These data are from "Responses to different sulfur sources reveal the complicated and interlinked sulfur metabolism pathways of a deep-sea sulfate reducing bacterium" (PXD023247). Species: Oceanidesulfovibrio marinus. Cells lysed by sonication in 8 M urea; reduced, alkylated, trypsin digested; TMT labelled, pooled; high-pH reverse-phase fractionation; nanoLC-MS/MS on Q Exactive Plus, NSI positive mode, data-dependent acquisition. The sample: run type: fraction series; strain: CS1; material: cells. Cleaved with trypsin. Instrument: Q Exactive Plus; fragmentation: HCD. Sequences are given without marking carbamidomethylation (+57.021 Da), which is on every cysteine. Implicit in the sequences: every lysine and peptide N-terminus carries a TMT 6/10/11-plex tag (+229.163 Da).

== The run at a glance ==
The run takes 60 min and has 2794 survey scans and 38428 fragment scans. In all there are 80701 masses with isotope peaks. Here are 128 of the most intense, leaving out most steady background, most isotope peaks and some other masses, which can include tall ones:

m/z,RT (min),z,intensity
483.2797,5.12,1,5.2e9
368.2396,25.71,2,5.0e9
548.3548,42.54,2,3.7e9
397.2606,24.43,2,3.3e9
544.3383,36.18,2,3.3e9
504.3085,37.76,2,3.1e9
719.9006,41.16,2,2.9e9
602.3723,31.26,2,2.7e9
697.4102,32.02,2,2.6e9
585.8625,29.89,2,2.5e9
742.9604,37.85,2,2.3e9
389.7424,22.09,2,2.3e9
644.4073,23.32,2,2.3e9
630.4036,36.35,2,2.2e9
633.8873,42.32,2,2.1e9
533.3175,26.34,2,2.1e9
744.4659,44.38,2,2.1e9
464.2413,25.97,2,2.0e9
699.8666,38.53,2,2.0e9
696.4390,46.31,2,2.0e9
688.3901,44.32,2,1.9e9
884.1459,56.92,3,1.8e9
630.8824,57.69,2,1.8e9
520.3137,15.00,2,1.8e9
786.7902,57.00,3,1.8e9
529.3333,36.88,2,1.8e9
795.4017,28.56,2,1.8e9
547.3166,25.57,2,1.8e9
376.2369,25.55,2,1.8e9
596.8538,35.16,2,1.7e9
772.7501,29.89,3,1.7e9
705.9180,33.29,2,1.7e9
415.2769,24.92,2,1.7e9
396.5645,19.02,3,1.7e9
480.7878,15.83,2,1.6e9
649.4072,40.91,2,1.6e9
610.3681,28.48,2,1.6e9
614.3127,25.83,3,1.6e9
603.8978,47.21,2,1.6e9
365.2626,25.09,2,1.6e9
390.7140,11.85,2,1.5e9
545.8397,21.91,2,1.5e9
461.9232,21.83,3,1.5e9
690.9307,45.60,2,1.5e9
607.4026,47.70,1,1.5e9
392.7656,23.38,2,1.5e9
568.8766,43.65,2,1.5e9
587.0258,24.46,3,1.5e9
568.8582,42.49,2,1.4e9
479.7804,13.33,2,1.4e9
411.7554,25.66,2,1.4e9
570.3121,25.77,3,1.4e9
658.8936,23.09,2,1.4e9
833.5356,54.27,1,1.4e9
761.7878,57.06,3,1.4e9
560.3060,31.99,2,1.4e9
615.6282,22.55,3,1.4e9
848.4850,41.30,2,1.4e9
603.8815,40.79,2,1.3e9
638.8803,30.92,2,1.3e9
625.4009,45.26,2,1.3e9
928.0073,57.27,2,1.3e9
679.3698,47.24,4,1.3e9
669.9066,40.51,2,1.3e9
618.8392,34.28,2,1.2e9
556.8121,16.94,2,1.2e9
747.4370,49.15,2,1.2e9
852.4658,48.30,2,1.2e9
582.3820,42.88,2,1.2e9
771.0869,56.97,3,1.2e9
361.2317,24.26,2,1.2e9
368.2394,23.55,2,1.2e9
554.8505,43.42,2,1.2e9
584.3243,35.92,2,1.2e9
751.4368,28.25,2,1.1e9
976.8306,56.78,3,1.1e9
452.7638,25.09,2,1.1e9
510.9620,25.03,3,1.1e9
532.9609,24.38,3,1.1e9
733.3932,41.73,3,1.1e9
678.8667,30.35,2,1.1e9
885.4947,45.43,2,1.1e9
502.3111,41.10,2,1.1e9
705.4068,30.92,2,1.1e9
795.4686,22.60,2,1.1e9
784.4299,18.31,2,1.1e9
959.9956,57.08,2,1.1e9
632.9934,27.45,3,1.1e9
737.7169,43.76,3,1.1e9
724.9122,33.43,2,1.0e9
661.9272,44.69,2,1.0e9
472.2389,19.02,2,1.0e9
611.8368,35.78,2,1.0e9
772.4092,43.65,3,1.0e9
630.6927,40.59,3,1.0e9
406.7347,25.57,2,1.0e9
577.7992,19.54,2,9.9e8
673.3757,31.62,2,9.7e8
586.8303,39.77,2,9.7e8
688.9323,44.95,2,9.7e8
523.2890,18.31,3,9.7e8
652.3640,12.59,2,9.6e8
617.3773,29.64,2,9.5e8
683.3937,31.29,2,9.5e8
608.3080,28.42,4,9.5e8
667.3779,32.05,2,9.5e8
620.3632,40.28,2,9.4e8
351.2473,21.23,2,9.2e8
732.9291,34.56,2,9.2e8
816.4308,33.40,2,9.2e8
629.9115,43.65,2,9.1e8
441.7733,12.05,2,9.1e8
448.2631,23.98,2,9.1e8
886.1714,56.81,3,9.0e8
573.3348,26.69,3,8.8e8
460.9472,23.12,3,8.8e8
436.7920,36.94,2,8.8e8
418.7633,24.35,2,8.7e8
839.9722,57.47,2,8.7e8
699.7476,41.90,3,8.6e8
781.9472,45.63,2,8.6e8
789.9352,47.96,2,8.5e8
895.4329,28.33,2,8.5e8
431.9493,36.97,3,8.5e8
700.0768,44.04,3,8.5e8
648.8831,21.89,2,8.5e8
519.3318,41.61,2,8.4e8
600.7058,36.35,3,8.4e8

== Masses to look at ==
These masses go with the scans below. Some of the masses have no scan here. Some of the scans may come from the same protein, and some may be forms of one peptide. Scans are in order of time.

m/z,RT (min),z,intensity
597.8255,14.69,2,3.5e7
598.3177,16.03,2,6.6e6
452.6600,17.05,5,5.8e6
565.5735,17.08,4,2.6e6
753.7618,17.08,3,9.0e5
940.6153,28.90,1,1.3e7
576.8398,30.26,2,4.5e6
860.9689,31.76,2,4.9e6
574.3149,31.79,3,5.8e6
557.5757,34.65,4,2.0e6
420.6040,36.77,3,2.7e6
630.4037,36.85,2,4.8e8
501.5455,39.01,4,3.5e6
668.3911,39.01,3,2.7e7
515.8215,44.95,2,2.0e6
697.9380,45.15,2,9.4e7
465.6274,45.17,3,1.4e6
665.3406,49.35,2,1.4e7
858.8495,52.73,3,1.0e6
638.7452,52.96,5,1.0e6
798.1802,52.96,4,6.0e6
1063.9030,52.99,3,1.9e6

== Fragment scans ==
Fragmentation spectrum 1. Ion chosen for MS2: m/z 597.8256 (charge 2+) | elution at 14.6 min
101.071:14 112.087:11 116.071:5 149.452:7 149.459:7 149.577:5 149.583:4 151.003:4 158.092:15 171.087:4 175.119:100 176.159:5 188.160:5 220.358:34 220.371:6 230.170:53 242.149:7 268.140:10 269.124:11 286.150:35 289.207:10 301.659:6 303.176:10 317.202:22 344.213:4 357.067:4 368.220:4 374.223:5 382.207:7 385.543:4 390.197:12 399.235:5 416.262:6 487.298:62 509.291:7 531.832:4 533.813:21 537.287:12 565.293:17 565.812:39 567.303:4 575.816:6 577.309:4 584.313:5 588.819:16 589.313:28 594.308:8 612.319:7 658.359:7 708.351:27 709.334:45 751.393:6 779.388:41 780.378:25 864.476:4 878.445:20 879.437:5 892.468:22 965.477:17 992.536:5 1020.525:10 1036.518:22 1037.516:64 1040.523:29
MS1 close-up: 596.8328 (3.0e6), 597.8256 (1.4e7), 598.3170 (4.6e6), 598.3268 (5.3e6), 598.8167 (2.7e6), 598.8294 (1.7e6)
Annotated peaks: 101.071 = Imm-Q, 112.087 = Imm-R-NH3, 158.092 = y1-NH3+, 175.119 = y1+, 230.170 = whole tag, 242.149 = LQ internal, 286.150 = y2-NH3+, 289.207 = a1+, 303.176 = y2+, 317.202 = b1+, 374.223 = b2+, 399.235 = y3-NH3+, 416.262 = y3+, 487.298 = y4+, 509.291 = a3+, 537.287 = b3+, 584.313 = y5-NH3+, 588.819 = parent-H2O++, 589.313 = parent-NH3++, 594.308 = b4+, 658.359 = y6+, 708.351 = b5+, 751.393 = a6+, 779.388 = b6+, 864.476 = a7+, 878.445 = y8+, 892.468 = b7+, 992.536 = a8+, 1020.525 = b8+
Peptide: SGYGNALQR (confidence 0.99)
From: Transketolase (E8L03_20690, A0ABX6NNI3)

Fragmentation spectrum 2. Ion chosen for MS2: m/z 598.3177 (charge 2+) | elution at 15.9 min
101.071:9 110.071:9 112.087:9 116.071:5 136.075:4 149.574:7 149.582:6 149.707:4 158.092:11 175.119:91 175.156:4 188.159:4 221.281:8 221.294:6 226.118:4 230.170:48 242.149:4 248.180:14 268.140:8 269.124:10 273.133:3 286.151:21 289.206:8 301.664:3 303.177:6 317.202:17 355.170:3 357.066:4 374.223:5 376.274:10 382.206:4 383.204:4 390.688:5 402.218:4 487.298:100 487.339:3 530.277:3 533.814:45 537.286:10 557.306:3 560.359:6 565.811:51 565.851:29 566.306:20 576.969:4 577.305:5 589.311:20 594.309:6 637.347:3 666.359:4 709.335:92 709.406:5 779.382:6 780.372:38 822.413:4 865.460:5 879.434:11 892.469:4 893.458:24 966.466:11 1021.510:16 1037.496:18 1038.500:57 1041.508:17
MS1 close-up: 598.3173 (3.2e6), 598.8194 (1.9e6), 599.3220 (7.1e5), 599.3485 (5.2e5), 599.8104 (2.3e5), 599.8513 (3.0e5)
Relative to scan 1, this peptide measures about 0.98 Da heavier. The peaks in common include that scan's b1+, b2+, b3+, b4+, y1+, y2+ and y4+. Moved by the same mass: that scan's b5+ to 709.335, b6+ to 780.372, b7+ to 893.458, b8+ to 1021.510, y8+ to 879.434.
Annotated peaks: 101.071 = Imm-Q, 112.087 = Imm-R-NH3, 136.075 = Imm-Y, 158.092 = y1-NH3+, 175.119 = y1+, 230.170 = whole tag, 242.149 = LQ internal, 286.151 = y2-NH3+, 289.206 = a1+, 301.664 = y5++, 303.177 = y2+, 317.202 = b1+, 374.223 = b2+, 487.298 = y4+, 537.286 = b3+, 589.311 = parent-H2O++, 594.309 = b4+, 709.335 = b5+, 780.372 = b6+, 822.413 = y7+, 865.460 = a7+, 879.434 = y8+, 893.458 = b7+, 1021.510 = b8+
Peptide: SGYGN[Deamidated]ALQR (confidence 0.99)
From: Transketolase (E8L03_20690, A0ABX6NNI3)

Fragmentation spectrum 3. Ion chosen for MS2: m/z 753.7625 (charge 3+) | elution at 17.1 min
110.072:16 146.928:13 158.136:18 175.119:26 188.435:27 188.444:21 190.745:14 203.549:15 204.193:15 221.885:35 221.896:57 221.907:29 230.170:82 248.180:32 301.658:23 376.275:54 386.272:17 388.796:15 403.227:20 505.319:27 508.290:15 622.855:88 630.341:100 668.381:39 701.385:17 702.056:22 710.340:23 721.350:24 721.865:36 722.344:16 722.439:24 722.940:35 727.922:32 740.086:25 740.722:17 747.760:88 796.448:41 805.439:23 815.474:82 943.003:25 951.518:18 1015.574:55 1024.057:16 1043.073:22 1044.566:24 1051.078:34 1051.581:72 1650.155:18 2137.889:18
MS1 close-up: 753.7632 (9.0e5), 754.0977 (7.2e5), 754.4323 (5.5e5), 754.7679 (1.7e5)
Annotated peaks: 110.072 = Imm-H, 230.170 = whole tag, 376.275 = y1+, 386.272 = b1+, 403.227 = y4++, 505.319 = y2+, 508.290 = y6++, 622.855 = b7++, 630.341 = b3+, 668.381 = y3+, 722.439 = y8++, 722.940 = y8++ iso1, 727.922 = b9++, 747.760 = parent-H2O+++, 796.448 = b10++, 805.439 = y4+, 815.474 = y10++, 1015.574 = y6+
Peptide: REDGEAKPLHYEK (confidence 0.99)
From: Transketolase (E8L03_20690, A0ABX6NNI3)

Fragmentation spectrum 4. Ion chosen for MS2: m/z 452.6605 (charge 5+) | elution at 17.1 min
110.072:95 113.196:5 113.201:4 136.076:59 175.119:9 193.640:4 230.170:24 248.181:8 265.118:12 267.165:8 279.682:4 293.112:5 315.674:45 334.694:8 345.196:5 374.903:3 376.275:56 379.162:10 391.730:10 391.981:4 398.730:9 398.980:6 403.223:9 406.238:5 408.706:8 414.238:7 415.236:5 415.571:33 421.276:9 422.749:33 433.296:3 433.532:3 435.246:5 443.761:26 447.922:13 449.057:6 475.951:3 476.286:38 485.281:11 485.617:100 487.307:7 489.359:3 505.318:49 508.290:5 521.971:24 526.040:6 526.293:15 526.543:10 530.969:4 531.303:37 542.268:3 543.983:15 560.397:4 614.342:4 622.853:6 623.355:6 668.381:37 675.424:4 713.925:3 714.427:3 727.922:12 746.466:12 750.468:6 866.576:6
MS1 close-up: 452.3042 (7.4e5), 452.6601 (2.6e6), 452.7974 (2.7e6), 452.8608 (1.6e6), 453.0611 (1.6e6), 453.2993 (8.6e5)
The same neutral mass as scan 3, at another charge and at about the same time. Recurring here: scan 3's b7++, b9++, y1+, y2+, y3+, y4++ and y6++.
Annotated peaks: 110.072 = Imm-H, 136.076 = Imm-Y, 193.640 = b1++, 230.170 = whole tag, 265.118 = YE-CO internal, 293.112 = YE internal, 315.674 = b3++, 334.694 = y3++, 376.275 = y1+, 403.223 = y4++, 408.706 = b5++, 415.571 = b7+++, 447.922 = b8+++, 449.057 = parent-H2O^5, 485.617 = b9+++, 487.307 = y2-H2O+, 505.318 = y2+, 508.290 = y6++, 531.303 = b10+++, 543.983 = y10+++, 614.342 = b7-NH3++, 622.853 = b7++, 623.355 = b7++ iso1, 668.381 = y3+, 713.925 = y8-NH3++, 714.427 = y8-NH3++ iso1, 727.922 = b9++
Peptide: REDGEAKPLHYEK (confidence 0.99)
From: Transketolase (E8L03_20690, A0ABX6NNI3)

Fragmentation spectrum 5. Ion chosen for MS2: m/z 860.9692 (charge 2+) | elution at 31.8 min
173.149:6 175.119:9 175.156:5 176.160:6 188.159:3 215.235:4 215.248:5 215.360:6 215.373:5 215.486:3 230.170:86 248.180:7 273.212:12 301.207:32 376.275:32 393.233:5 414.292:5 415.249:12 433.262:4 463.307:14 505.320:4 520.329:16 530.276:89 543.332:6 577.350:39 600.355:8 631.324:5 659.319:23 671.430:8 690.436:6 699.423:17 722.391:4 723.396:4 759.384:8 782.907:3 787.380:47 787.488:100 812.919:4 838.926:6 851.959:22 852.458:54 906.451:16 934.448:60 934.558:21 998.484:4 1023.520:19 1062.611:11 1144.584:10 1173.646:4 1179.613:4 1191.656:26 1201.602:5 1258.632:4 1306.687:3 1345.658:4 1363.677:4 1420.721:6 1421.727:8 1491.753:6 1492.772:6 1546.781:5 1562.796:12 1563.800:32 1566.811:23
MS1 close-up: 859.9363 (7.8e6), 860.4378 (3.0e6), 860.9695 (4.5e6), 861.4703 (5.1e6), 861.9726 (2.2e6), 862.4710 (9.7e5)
Annotated peaks: 230.170 = whole tag, 273.212 = a1+, 301.207 = b1+, 376.275 = y1+, 415.249 = b2+, 463.307 = y2+, 520.329 = y3+, 530.276 = b3+, 577.350 = y4+, 631.324 = a4+, 659.319 = b4+, 690.436 = y5+, 759.384 = a5+, 787.380 = b5+, 787.488 = y6+, 851.959 = parent-H2O++, 852.458 = parent-NH3++, 906.451 = a6+, 934.448 = b6+, 934.558 = y7+, 1062.611 = y8+, 1144.584 = b8+, 1173.646 = y9-H2O+, 1191.656 = y9+, 1201.602 = b9+, 1258.632 = b10+, 1306.687 = y10+, 1345.658 = b11+, 1420.721 = y11+, 1421.727 = y11+ iso1
Peptide: ANDEQFPLGGSK (confidence 0.99)
From: Transketolase (E8L03_20690, A0ABX6NNI3)

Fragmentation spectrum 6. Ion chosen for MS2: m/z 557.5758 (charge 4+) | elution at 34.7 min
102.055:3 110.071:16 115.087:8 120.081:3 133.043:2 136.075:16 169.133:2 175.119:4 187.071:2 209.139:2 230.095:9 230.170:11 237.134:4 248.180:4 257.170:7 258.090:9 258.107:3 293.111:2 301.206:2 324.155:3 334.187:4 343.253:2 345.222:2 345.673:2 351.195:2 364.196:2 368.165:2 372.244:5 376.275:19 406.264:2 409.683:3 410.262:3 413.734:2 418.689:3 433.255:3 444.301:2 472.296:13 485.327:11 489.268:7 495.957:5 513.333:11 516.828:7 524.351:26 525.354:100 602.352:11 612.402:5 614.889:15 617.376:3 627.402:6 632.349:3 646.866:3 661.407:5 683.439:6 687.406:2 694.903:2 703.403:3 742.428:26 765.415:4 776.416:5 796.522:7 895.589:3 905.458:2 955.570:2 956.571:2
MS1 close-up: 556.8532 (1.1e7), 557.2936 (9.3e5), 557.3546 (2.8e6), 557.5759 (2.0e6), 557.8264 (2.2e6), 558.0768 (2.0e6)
Annotated peaks: 110.071 = Imm-H, 133.043 = Imm-C(cam), 230.170 = whole tag, 257.170 = y2++, 258.107 = AAD internal, 301.206 = b1+, 334.187 = PVH internal, 372.244 = b2+, 376.275 = y1+, 410.262 = y9+++, 433.255 = PVHV internal, 485.327 = b3+, 495.957 = y11+++, 513.333 = y2+, 516.828 = y7++, 612.402 = y3+, 614.889 = y9++, 617.376 = PVHVLA internal, 627.402 = b5+, 683.439 = y4+, 694.903 = y10++, 742.428 = b6+, 796.522 = y5+, 895.589 = y6+
Peptide: AAIAADPCPVHVLAVHK (confidence 0.99)
From: Transketolase (E8L03_20690, A0ABX6NNI3)

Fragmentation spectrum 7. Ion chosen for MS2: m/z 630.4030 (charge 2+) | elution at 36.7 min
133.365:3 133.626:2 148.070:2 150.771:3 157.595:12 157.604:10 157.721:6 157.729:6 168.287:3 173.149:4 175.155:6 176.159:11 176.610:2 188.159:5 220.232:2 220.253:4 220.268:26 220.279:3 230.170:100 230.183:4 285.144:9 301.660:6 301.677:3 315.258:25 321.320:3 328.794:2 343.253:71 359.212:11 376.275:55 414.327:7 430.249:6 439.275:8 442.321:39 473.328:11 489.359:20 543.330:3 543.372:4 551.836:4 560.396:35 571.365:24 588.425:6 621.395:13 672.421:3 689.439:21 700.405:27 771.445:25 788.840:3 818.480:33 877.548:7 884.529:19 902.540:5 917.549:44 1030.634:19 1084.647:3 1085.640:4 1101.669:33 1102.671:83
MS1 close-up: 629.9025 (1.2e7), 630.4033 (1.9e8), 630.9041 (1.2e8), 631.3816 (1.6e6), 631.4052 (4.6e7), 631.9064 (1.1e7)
Annotated peaks: 230.170 = whole tag, 315.258 = a1+, 343.253 = b1+, 376.275 = y1+, 414.327 = a2+, 442.321 = b2+, 489.359 = y2+, 543.372 = a3+, 560.396 = y3+, 571.365 = b3+, 621.395 = parent-H2O++, 689.439 = y4+, 700.405 = b4+, 771.445 = b5+, 818.480 = y5+, 884.529 = b6+, 917.549 = y6+
Peptide: LVEEALK (confidence 0.99)
From: Transketolase (E8L03_20690, A0ABX6NNI3)

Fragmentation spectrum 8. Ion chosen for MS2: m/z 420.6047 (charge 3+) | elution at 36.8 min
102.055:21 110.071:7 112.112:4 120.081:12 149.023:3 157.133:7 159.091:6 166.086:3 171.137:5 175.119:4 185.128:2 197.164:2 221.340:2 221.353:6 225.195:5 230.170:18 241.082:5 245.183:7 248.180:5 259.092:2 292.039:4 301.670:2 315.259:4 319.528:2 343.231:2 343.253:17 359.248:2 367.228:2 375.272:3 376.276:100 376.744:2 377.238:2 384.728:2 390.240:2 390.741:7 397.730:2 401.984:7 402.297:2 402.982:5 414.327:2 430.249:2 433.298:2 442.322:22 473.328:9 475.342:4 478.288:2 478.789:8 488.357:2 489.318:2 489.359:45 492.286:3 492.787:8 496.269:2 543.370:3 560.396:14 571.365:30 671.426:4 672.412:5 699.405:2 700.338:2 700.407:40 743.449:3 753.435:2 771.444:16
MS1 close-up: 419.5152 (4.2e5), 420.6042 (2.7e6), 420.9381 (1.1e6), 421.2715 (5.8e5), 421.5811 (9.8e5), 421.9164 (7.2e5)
The same neutral mass as scan 7, in a different charge state and at about the same time. Shared peaks include that scan's b1+, b2+, b3+, b4+, b5+, y1+, y2+ and y3+.
Annotated peaks: 102.055 = Imm-E, 157.133 = AL-CO internal, 185.128 = AL internal, 230.170 = whole tag, 241.082 = EE-H2O internal, 245.183 = y2++, 259.092 = EE internal, 315.259 = a1+, 343.253 = b1+, 359.248 = y1-NH3+, 376.276 = y1+, 414.327 = a2+, 442.322 = b2+, 489.359 = y2+, 543.370 = a3+, 560.396 = y3+, 571.365 = b3+, 671.426 = y4-H2O+, 672.412 = y4-NH3+, 700.407 = b4+, 743.449 = a5+, 753.435 = b5-H2O+, 771.444 = b5+
Peptide: LVEEALK (confidence 0.98)
From: Transketolase (E8L03_20690, A0ABX6NNI3)

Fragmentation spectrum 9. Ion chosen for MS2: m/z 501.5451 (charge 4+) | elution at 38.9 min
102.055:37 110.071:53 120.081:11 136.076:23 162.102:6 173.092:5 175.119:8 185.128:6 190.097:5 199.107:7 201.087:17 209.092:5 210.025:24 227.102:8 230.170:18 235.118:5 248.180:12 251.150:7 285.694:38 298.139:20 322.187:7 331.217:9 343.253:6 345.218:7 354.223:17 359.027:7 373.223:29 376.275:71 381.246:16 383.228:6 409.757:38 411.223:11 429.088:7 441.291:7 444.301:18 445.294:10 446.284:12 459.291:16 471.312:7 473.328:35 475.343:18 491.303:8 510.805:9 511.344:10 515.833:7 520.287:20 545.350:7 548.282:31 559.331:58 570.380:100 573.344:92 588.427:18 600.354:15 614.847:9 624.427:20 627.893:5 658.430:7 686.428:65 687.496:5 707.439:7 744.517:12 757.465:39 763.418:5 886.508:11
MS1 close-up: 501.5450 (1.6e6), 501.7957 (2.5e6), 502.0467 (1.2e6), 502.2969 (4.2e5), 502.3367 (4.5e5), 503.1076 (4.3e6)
Annotated peaks: 102.055 = Imm-E, 110.071 = Imm-H, 173.092 = AE-CO internal, 185.128 = LA internal, 199.107 = EP-CO internal, 201.087 = AE internal, 209.092 = EP-H2O internal, 227.102 = EP internal, 230.170 = whole tag, 235.118 = HP internal, 251.150 = LH internal, 285.694 = y3++, 298.139 = AEP internal, 322.187 = ALH internal, 331.217 = b1+, 354.223 = y4++, 373.223 = y8+++, 376.275 = y1+, 411.223 = LAEP internal, 444.301 = b2+, 446.284 = y6++, 473.328 = y2+, 510.805 = y7++, 545.350 = a3+, 548.282 = PEALH internal, 559.331 = y8++, 570.380 = y3+, 573.344 = b3+, 614.847 = y9-H2O++, 658.430 = a4+, 686.428 = b4+, 707.439 = y4+, 757.465 = b5+, 886.508 = b6+
Peptide: TLELAEPEALHPPK (confidence 0.99)
From: Transketolase (E8L03_20690, A0ABX6NNI3)

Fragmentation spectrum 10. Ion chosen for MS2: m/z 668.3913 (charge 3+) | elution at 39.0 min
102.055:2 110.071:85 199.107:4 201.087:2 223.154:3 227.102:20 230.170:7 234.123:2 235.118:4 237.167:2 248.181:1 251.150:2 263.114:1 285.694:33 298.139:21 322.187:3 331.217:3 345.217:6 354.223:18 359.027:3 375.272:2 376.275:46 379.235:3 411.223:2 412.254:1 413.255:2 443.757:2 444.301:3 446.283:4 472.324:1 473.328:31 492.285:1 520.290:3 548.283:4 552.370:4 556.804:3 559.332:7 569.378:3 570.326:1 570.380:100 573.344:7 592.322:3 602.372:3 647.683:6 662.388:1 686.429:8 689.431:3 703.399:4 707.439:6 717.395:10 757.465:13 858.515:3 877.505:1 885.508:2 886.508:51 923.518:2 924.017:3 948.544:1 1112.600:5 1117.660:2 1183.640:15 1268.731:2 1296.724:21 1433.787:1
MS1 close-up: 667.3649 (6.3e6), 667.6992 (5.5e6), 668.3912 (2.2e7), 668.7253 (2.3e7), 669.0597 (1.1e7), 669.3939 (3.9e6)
Same neutral mass as scan 9, at another charge and at about the same time. The peaks in common include scan 9's y1+, y2+, y3+, y3++, y4+, y4++, y6++ and y8++.
Annotated peaks: 102.055 = Imm-E, 110.071 = Imm-H, 199.107 = EP-CO internal, 201.087 = AE internal, 223.154 = LH-CO internal, 227.102 = EP internal, 230.170 = whole tag, 235.118 = HP internal, 237.167 = y2++, 251.150 = LH internal, 285.694 = y3++, 298.139 = AEP internal, 322.187 = ALH internal, 331.217 = b1+, 354.223 = y4++, 376.275 = y1+, 411.223 = LAEP internal, 444.301 = b2+, 446.283 = y6++, 473.328 = y2+, 548.283 = PEALH internal, 552.370 = y3-H2O+, 559.332 = y8++, 570.380 = y3+, 573.344 = b3+, 662.388 = parent-H2O+++, 686.429 = b4+, 689.431 = y4-H2O+, 707.439 = y4+, 717.395 = b11++, 757.465 = b5+, 858.515 = a6+, 886.508 = b6+, 1112.600 = b8+, 1117.660 = y8+, 1183.640 = b9+, 1268.731 = a10+, 1296.724 = b10+, 1433.787 = b11+
Peptide: TLELAEPEALHPPK (confidence 0.99)
From: Transketolase (E8L03_20690, A0ABX6NNI3)

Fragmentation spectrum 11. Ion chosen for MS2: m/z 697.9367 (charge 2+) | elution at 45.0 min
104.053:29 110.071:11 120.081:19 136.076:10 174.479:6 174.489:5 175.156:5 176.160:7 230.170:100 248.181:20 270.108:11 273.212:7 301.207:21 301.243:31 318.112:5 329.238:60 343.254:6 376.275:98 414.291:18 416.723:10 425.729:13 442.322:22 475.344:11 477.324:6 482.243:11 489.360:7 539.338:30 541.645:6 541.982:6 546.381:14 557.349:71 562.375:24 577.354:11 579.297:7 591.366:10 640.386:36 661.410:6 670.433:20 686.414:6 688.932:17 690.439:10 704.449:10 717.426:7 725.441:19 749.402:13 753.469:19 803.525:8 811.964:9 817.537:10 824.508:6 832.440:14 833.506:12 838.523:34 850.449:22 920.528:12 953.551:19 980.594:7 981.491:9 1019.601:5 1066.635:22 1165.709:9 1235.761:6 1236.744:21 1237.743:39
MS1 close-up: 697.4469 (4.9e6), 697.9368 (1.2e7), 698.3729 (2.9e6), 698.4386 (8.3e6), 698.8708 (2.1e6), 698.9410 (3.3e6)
Annotated peaks: 136.076 = Imm-Y, 230.170 = whole tag, 301.243 = a1+, 329.238 = b1+, 376.275 = y1+, 442.322 = b2+, 475.344 = y2+, 539.338 = b3-H2O+, 557.349 = b3+, 562.375 = y3+, 670.433 = b4+, 688.932 = parent-H2O++, 725.441 = y4+, 838.523 = y5+, 920.528 = b6+, 953.551 = y6+, 1019.601 = b7+, 1066.635 = y7+
Peptide: VIDLYSVK (confidence 0.99)
From: Transketolase (E8L03_20690, A0ABX6NNI3)

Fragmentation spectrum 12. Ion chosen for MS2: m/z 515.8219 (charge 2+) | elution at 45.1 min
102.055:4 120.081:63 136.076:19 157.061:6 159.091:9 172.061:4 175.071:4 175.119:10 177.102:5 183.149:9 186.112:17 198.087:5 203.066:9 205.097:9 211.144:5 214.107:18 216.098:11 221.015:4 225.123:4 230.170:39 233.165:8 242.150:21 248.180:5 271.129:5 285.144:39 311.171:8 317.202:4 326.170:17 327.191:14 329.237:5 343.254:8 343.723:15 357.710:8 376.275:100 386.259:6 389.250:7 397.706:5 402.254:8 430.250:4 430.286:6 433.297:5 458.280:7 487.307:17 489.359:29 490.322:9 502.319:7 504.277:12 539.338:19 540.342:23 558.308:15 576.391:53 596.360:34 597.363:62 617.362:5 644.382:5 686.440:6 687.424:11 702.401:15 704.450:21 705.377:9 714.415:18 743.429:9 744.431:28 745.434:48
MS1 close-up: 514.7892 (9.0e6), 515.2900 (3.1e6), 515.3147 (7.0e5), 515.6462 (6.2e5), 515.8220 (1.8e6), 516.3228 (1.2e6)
Annotated peaks: none
Peptide: not identified

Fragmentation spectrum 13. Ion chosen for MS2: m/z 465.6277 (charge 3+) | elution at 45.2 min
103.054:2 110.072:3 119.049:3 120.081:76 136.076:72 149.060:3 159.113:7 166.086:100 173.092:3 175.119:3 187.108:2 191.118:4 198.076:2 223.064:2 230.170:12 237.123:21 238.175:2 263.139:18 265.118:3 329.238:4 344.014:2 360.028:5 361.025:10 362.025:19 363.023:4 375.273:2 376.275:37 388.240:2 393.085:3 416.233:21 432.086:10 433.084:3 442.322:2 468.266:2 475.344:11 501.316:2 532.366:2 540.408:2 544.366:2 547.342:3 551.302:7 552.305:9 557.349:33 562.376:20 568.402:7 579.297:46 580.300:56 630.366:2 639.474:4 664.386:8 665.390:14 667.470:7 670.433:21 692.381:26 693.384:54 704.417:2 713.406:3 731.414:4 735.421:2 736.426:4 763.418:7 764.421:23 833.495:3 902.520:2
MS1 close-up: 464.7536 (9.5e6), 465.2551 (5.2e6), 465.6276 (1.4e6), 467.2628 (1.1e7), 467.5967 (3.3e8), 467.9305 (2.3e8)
The same neutral mass as scan 11, in a different charge state and at about the same time. Shared peaks include scan 11's b1+, b2+, b3+, b4+, y1+, y2+ and y3+.
Annotated peaks: 136.076 = Imm-Y, 230.170 = whole tag, 238.175 = y2++, 329.238 = b1+, 376.275 = y1+, 442.322 = b2+, 475.344 = y2+, 544.366 = y3-H2O+, 557.349 = b3+, 562.376 = y3+, 670.433 = b4+, 833.495 = b5+, 902.520 = b6-H2O+
Peptide: VIDLYSVK (confidence 0.99)
From: Transketolase (E8L03_20690, A0ABX6NNI3)

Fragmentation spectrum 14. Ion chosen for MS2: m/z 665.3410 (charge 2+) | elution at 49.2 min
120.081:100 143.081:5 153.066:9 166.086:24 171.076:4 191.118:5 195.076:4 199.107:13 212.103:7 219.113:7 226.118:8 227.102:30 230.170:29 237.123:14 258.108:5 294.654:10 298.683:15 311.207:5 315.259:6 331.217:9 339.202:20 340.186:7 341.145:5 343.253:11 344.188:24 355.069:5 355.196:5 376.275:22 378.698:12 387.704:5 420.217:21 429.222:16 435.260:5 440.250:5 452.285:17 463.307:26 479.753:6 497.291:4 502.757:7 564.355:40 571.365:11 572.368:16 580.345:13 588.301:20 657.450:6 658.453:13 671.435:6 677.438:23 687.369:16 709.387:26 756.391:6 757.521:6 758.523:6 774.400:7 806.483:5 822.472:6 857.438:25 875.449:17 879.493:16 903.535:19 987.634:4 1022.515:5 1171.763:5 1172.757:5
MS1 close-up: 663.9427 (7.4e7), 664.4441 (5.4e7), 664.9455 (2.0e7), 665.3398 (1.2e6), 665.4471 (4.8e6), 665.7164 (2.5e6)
Annotated peaks: 120.081 = Imm-F, 166.086 = y1+, 219.113 = y2-H2O+, 230.170 = whole tag, 237.123 = y2+, 331.217 = b1+, 588.301 = b3+, 687.369 = b4+, 756.391 = b5-H2O+, 774.400 = b5+, 857.438 = b6-H2O+, 875.449 = b6+, 1022.515 = b7+
Peptide: TPCVSTFAAF (confidence 0.99)
From: Transketolase (E8L03_20690, A0ABX6NNI3)

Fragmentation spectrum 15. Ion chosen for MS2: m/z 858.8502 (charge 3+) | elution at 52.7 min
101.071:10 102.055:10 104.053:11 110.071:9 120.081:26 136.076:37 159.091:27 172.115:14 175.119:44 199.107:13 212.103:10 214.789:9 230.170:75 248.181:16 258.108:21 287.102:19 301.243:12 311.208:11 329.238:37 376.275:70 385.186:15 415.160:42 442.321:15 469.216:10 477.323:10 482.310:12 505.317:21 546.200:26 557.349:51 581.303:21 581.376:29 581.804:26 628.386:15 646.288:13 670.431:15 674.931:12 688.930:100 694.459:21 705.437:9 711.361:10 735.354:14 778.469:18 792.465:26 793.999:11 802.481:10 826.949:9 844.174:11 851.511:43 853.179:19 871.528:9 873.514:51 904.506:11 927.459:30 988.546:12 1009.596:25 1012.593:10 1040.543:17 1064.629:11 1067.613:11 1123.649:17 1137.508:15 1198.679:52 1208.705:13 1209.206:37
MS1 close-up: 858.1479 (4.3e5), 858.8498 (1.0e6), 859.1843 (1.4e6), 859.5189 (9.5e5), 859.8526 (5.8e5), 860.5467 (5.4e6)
Relative to scan 13, this peptide measures about 1179.67 Da heavier. The peaks in common include scan 13's b1+, b2+, b3+ and b4+.
Annotated peaks: 136.076 = Imm-Y, 175.119 = y1+, 230.170 = whole tag, 301.243 = a1+, 329.238 = b1+, 442.321 = b2+, 557.349 = b3+, 670.431 = b4+, 688.930 = b8++, 778.469 = y13++, 793.999 = b10++, 802.481 = y8+, 851.511 = b11++, 853.179 = parent-NH3+++, 871.528 = y15++, 873.514 = y9+, 988.546 = y10+, 1009.596 = y17++, 1123.649 = y19++, 1198.679 = y12+
Peptide: VIDLYSVKPIDAGTLTIAAR (confidence 0.99)
From: Transketolase (E8L03_20690, A0ABX6NNI3)

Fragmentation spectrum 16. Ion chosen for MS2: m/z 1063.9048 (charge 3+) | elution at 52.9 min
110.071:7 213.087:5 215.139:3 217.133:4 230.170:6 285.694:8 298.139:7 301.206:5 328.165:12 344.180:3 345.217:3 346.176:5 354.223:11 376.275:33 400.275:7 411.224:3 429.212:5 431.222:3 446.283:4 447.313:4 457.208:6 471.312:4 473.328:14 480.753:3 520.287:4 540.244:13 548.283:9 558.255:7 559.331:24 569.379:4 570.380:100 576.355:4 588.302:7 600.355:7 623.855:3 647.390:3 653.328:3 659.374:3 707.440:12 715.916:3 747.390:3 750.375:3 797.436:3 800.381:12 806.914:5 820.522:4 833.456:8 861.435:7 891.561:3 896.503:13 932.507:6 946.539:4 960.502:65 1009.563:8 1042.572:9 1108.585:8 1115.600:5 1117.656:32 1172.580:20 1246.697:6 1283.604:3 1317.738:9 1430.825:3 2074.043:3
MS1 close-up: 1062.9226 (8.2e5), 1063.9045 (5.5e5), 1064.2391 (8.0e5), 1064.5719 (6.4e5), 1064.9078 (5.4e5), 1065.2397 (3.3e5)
Relative to scan 10, the neutral mass is about 1186.54 Da heavier. The peaks in common include scan 10's y2+, y3+, y3++, y4+, y4++, y6++, y8+ and y8++.
Annotated peaks: 110.071 = Imm-H, 213.087 = PD internal, 215.139 = TL internal, 230.170 = whole tag, 285.694 = y3++, 298.139 = AEP internal, 301.206 = b1+, 328.165 = PFT-H2O internal, 344.180 = TLE internal, 346.176 = PFT internal, 354.223 = y4++, 376.275 = y1+, 400.275 = b2+, 411.224 = LAEP internal, 446.283 = y6++, 457.208 = PDPF internal, 471.312 = b3+, 473.328 = y2+, 548.283 = PEALH internal, 558.255 = PDPFT internal, 559.331 = y8++, 570.380 = y3+, 588.302 = PFTLE internal, 600.355 = b4+, 623.855 = y9++, 659.374 = y10++, 707.440 = y4+, 715.916 = y11++, 747.390 = b5+, 797.436 = b7-CH4SO+, 820.522 = y5+, 861.435 = b7+, 891.561 = y6+, 896.503 = b8-CH4SO+, 932.507 = a8+, 960.502 = b8+, 1009.563 = y16++, 1042.572 = parent-CH4SO+++, 1108.585 = b10-CH4SO+, 1115.600 = y18++, 1117.656 = y8+, 1172.580 = b10+, 1246.697 = y9+, 1317.738 = y10+, 1430.825 = y11+
Peptide: AVAEM[Oxidation]GGVPDPFTLELAEPEALHPPK (confidence 0.99)
From: Transketolase (E8L03_20690, A0ABX6NNI3)

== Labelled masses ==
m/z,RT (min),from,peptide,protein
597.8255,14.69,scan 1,SGYGNALQR,Transketolase (A0ABX6NNI3)
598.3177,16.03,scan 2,SGYGN[Deamidated]ALQR,Transketolase (A0ABX6NNI3)
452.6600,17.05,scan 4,REDGEAKPLHYEK,Transketolase (A0ABX6NNI3)
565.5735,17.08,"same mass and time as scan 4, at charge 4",REDGEAKPLHYEK,Transketolase (A0ABX6NNI3)
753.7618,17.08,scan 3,REDGEAKPLHYEK,Transketolase (A0ABX6NNI3)
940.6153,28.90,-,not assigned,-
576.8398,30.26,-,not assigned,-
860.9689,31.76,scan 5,ANDEQFPLGGSK,Transketolase (A0ABX6NNI3)
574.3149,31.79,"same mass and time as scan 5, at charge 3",ANDEQFPLGGSK,Transketolase (A0ABX6NNI3)
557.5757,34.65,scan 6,AAIAADPCPVHVLAVHK,Transketolase (A0ABX6NNI3)
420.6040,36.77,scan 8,LVEEALK,Transketolase (A0ABX6NNI3)
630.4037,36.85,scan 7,LVEEALK,Transketolase (A0ABX6NNI3)
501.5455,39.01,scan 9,TLELAEPEALHPPK,Transketolase (A0ABX6NNI3)
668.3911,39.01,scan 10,TLELAEPEALHPPK,Transketolase (A0ABX6NNI3)
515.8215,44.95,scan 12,not assigned,-
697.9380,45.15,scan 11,VIDLYSVK,Transketolase (A0ABX6NNI3)
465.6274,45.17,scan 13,VIDLYSVK,Transketolase (A0ABX6NNI3)
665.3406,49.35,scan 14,TPCVSTFAAF,Transketolase (A0ABX6NNI3)
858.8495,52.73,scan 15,VIDLYSVKPIDAGTLTIAAR,Transketolase (A0ABX6NNI3)
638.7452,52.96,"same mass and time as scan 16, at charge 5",AVAEM[Oxidation]GGVPDPFTLELAEPEALHPPK,Transketolase (A0ABX6NNI3)
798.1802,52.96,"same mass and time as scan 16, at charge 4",AVAEM[Oxidation]GGVPDPFTLELAEPEALHPPK,Transketolase (A0ABX6NNI3)
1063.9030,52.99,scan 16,AVAEM[Oxidation]GGVPDPFTLELAEPEALHPPK,Transketolase (A0ABX6NNI3)

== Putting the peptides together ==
- Scans 1, 2, 3, 4, 5, 6, 7, 8, 9, 10, 11, 13, 14, 15 and 16: 10 peptides of Transketolase (E8L03_20690, A0ABX6NNI3). These scans cover residues 273-311, 319-327, 382-391, 456-462, 481-492, 530-549 and 572-588 of its 618 residues.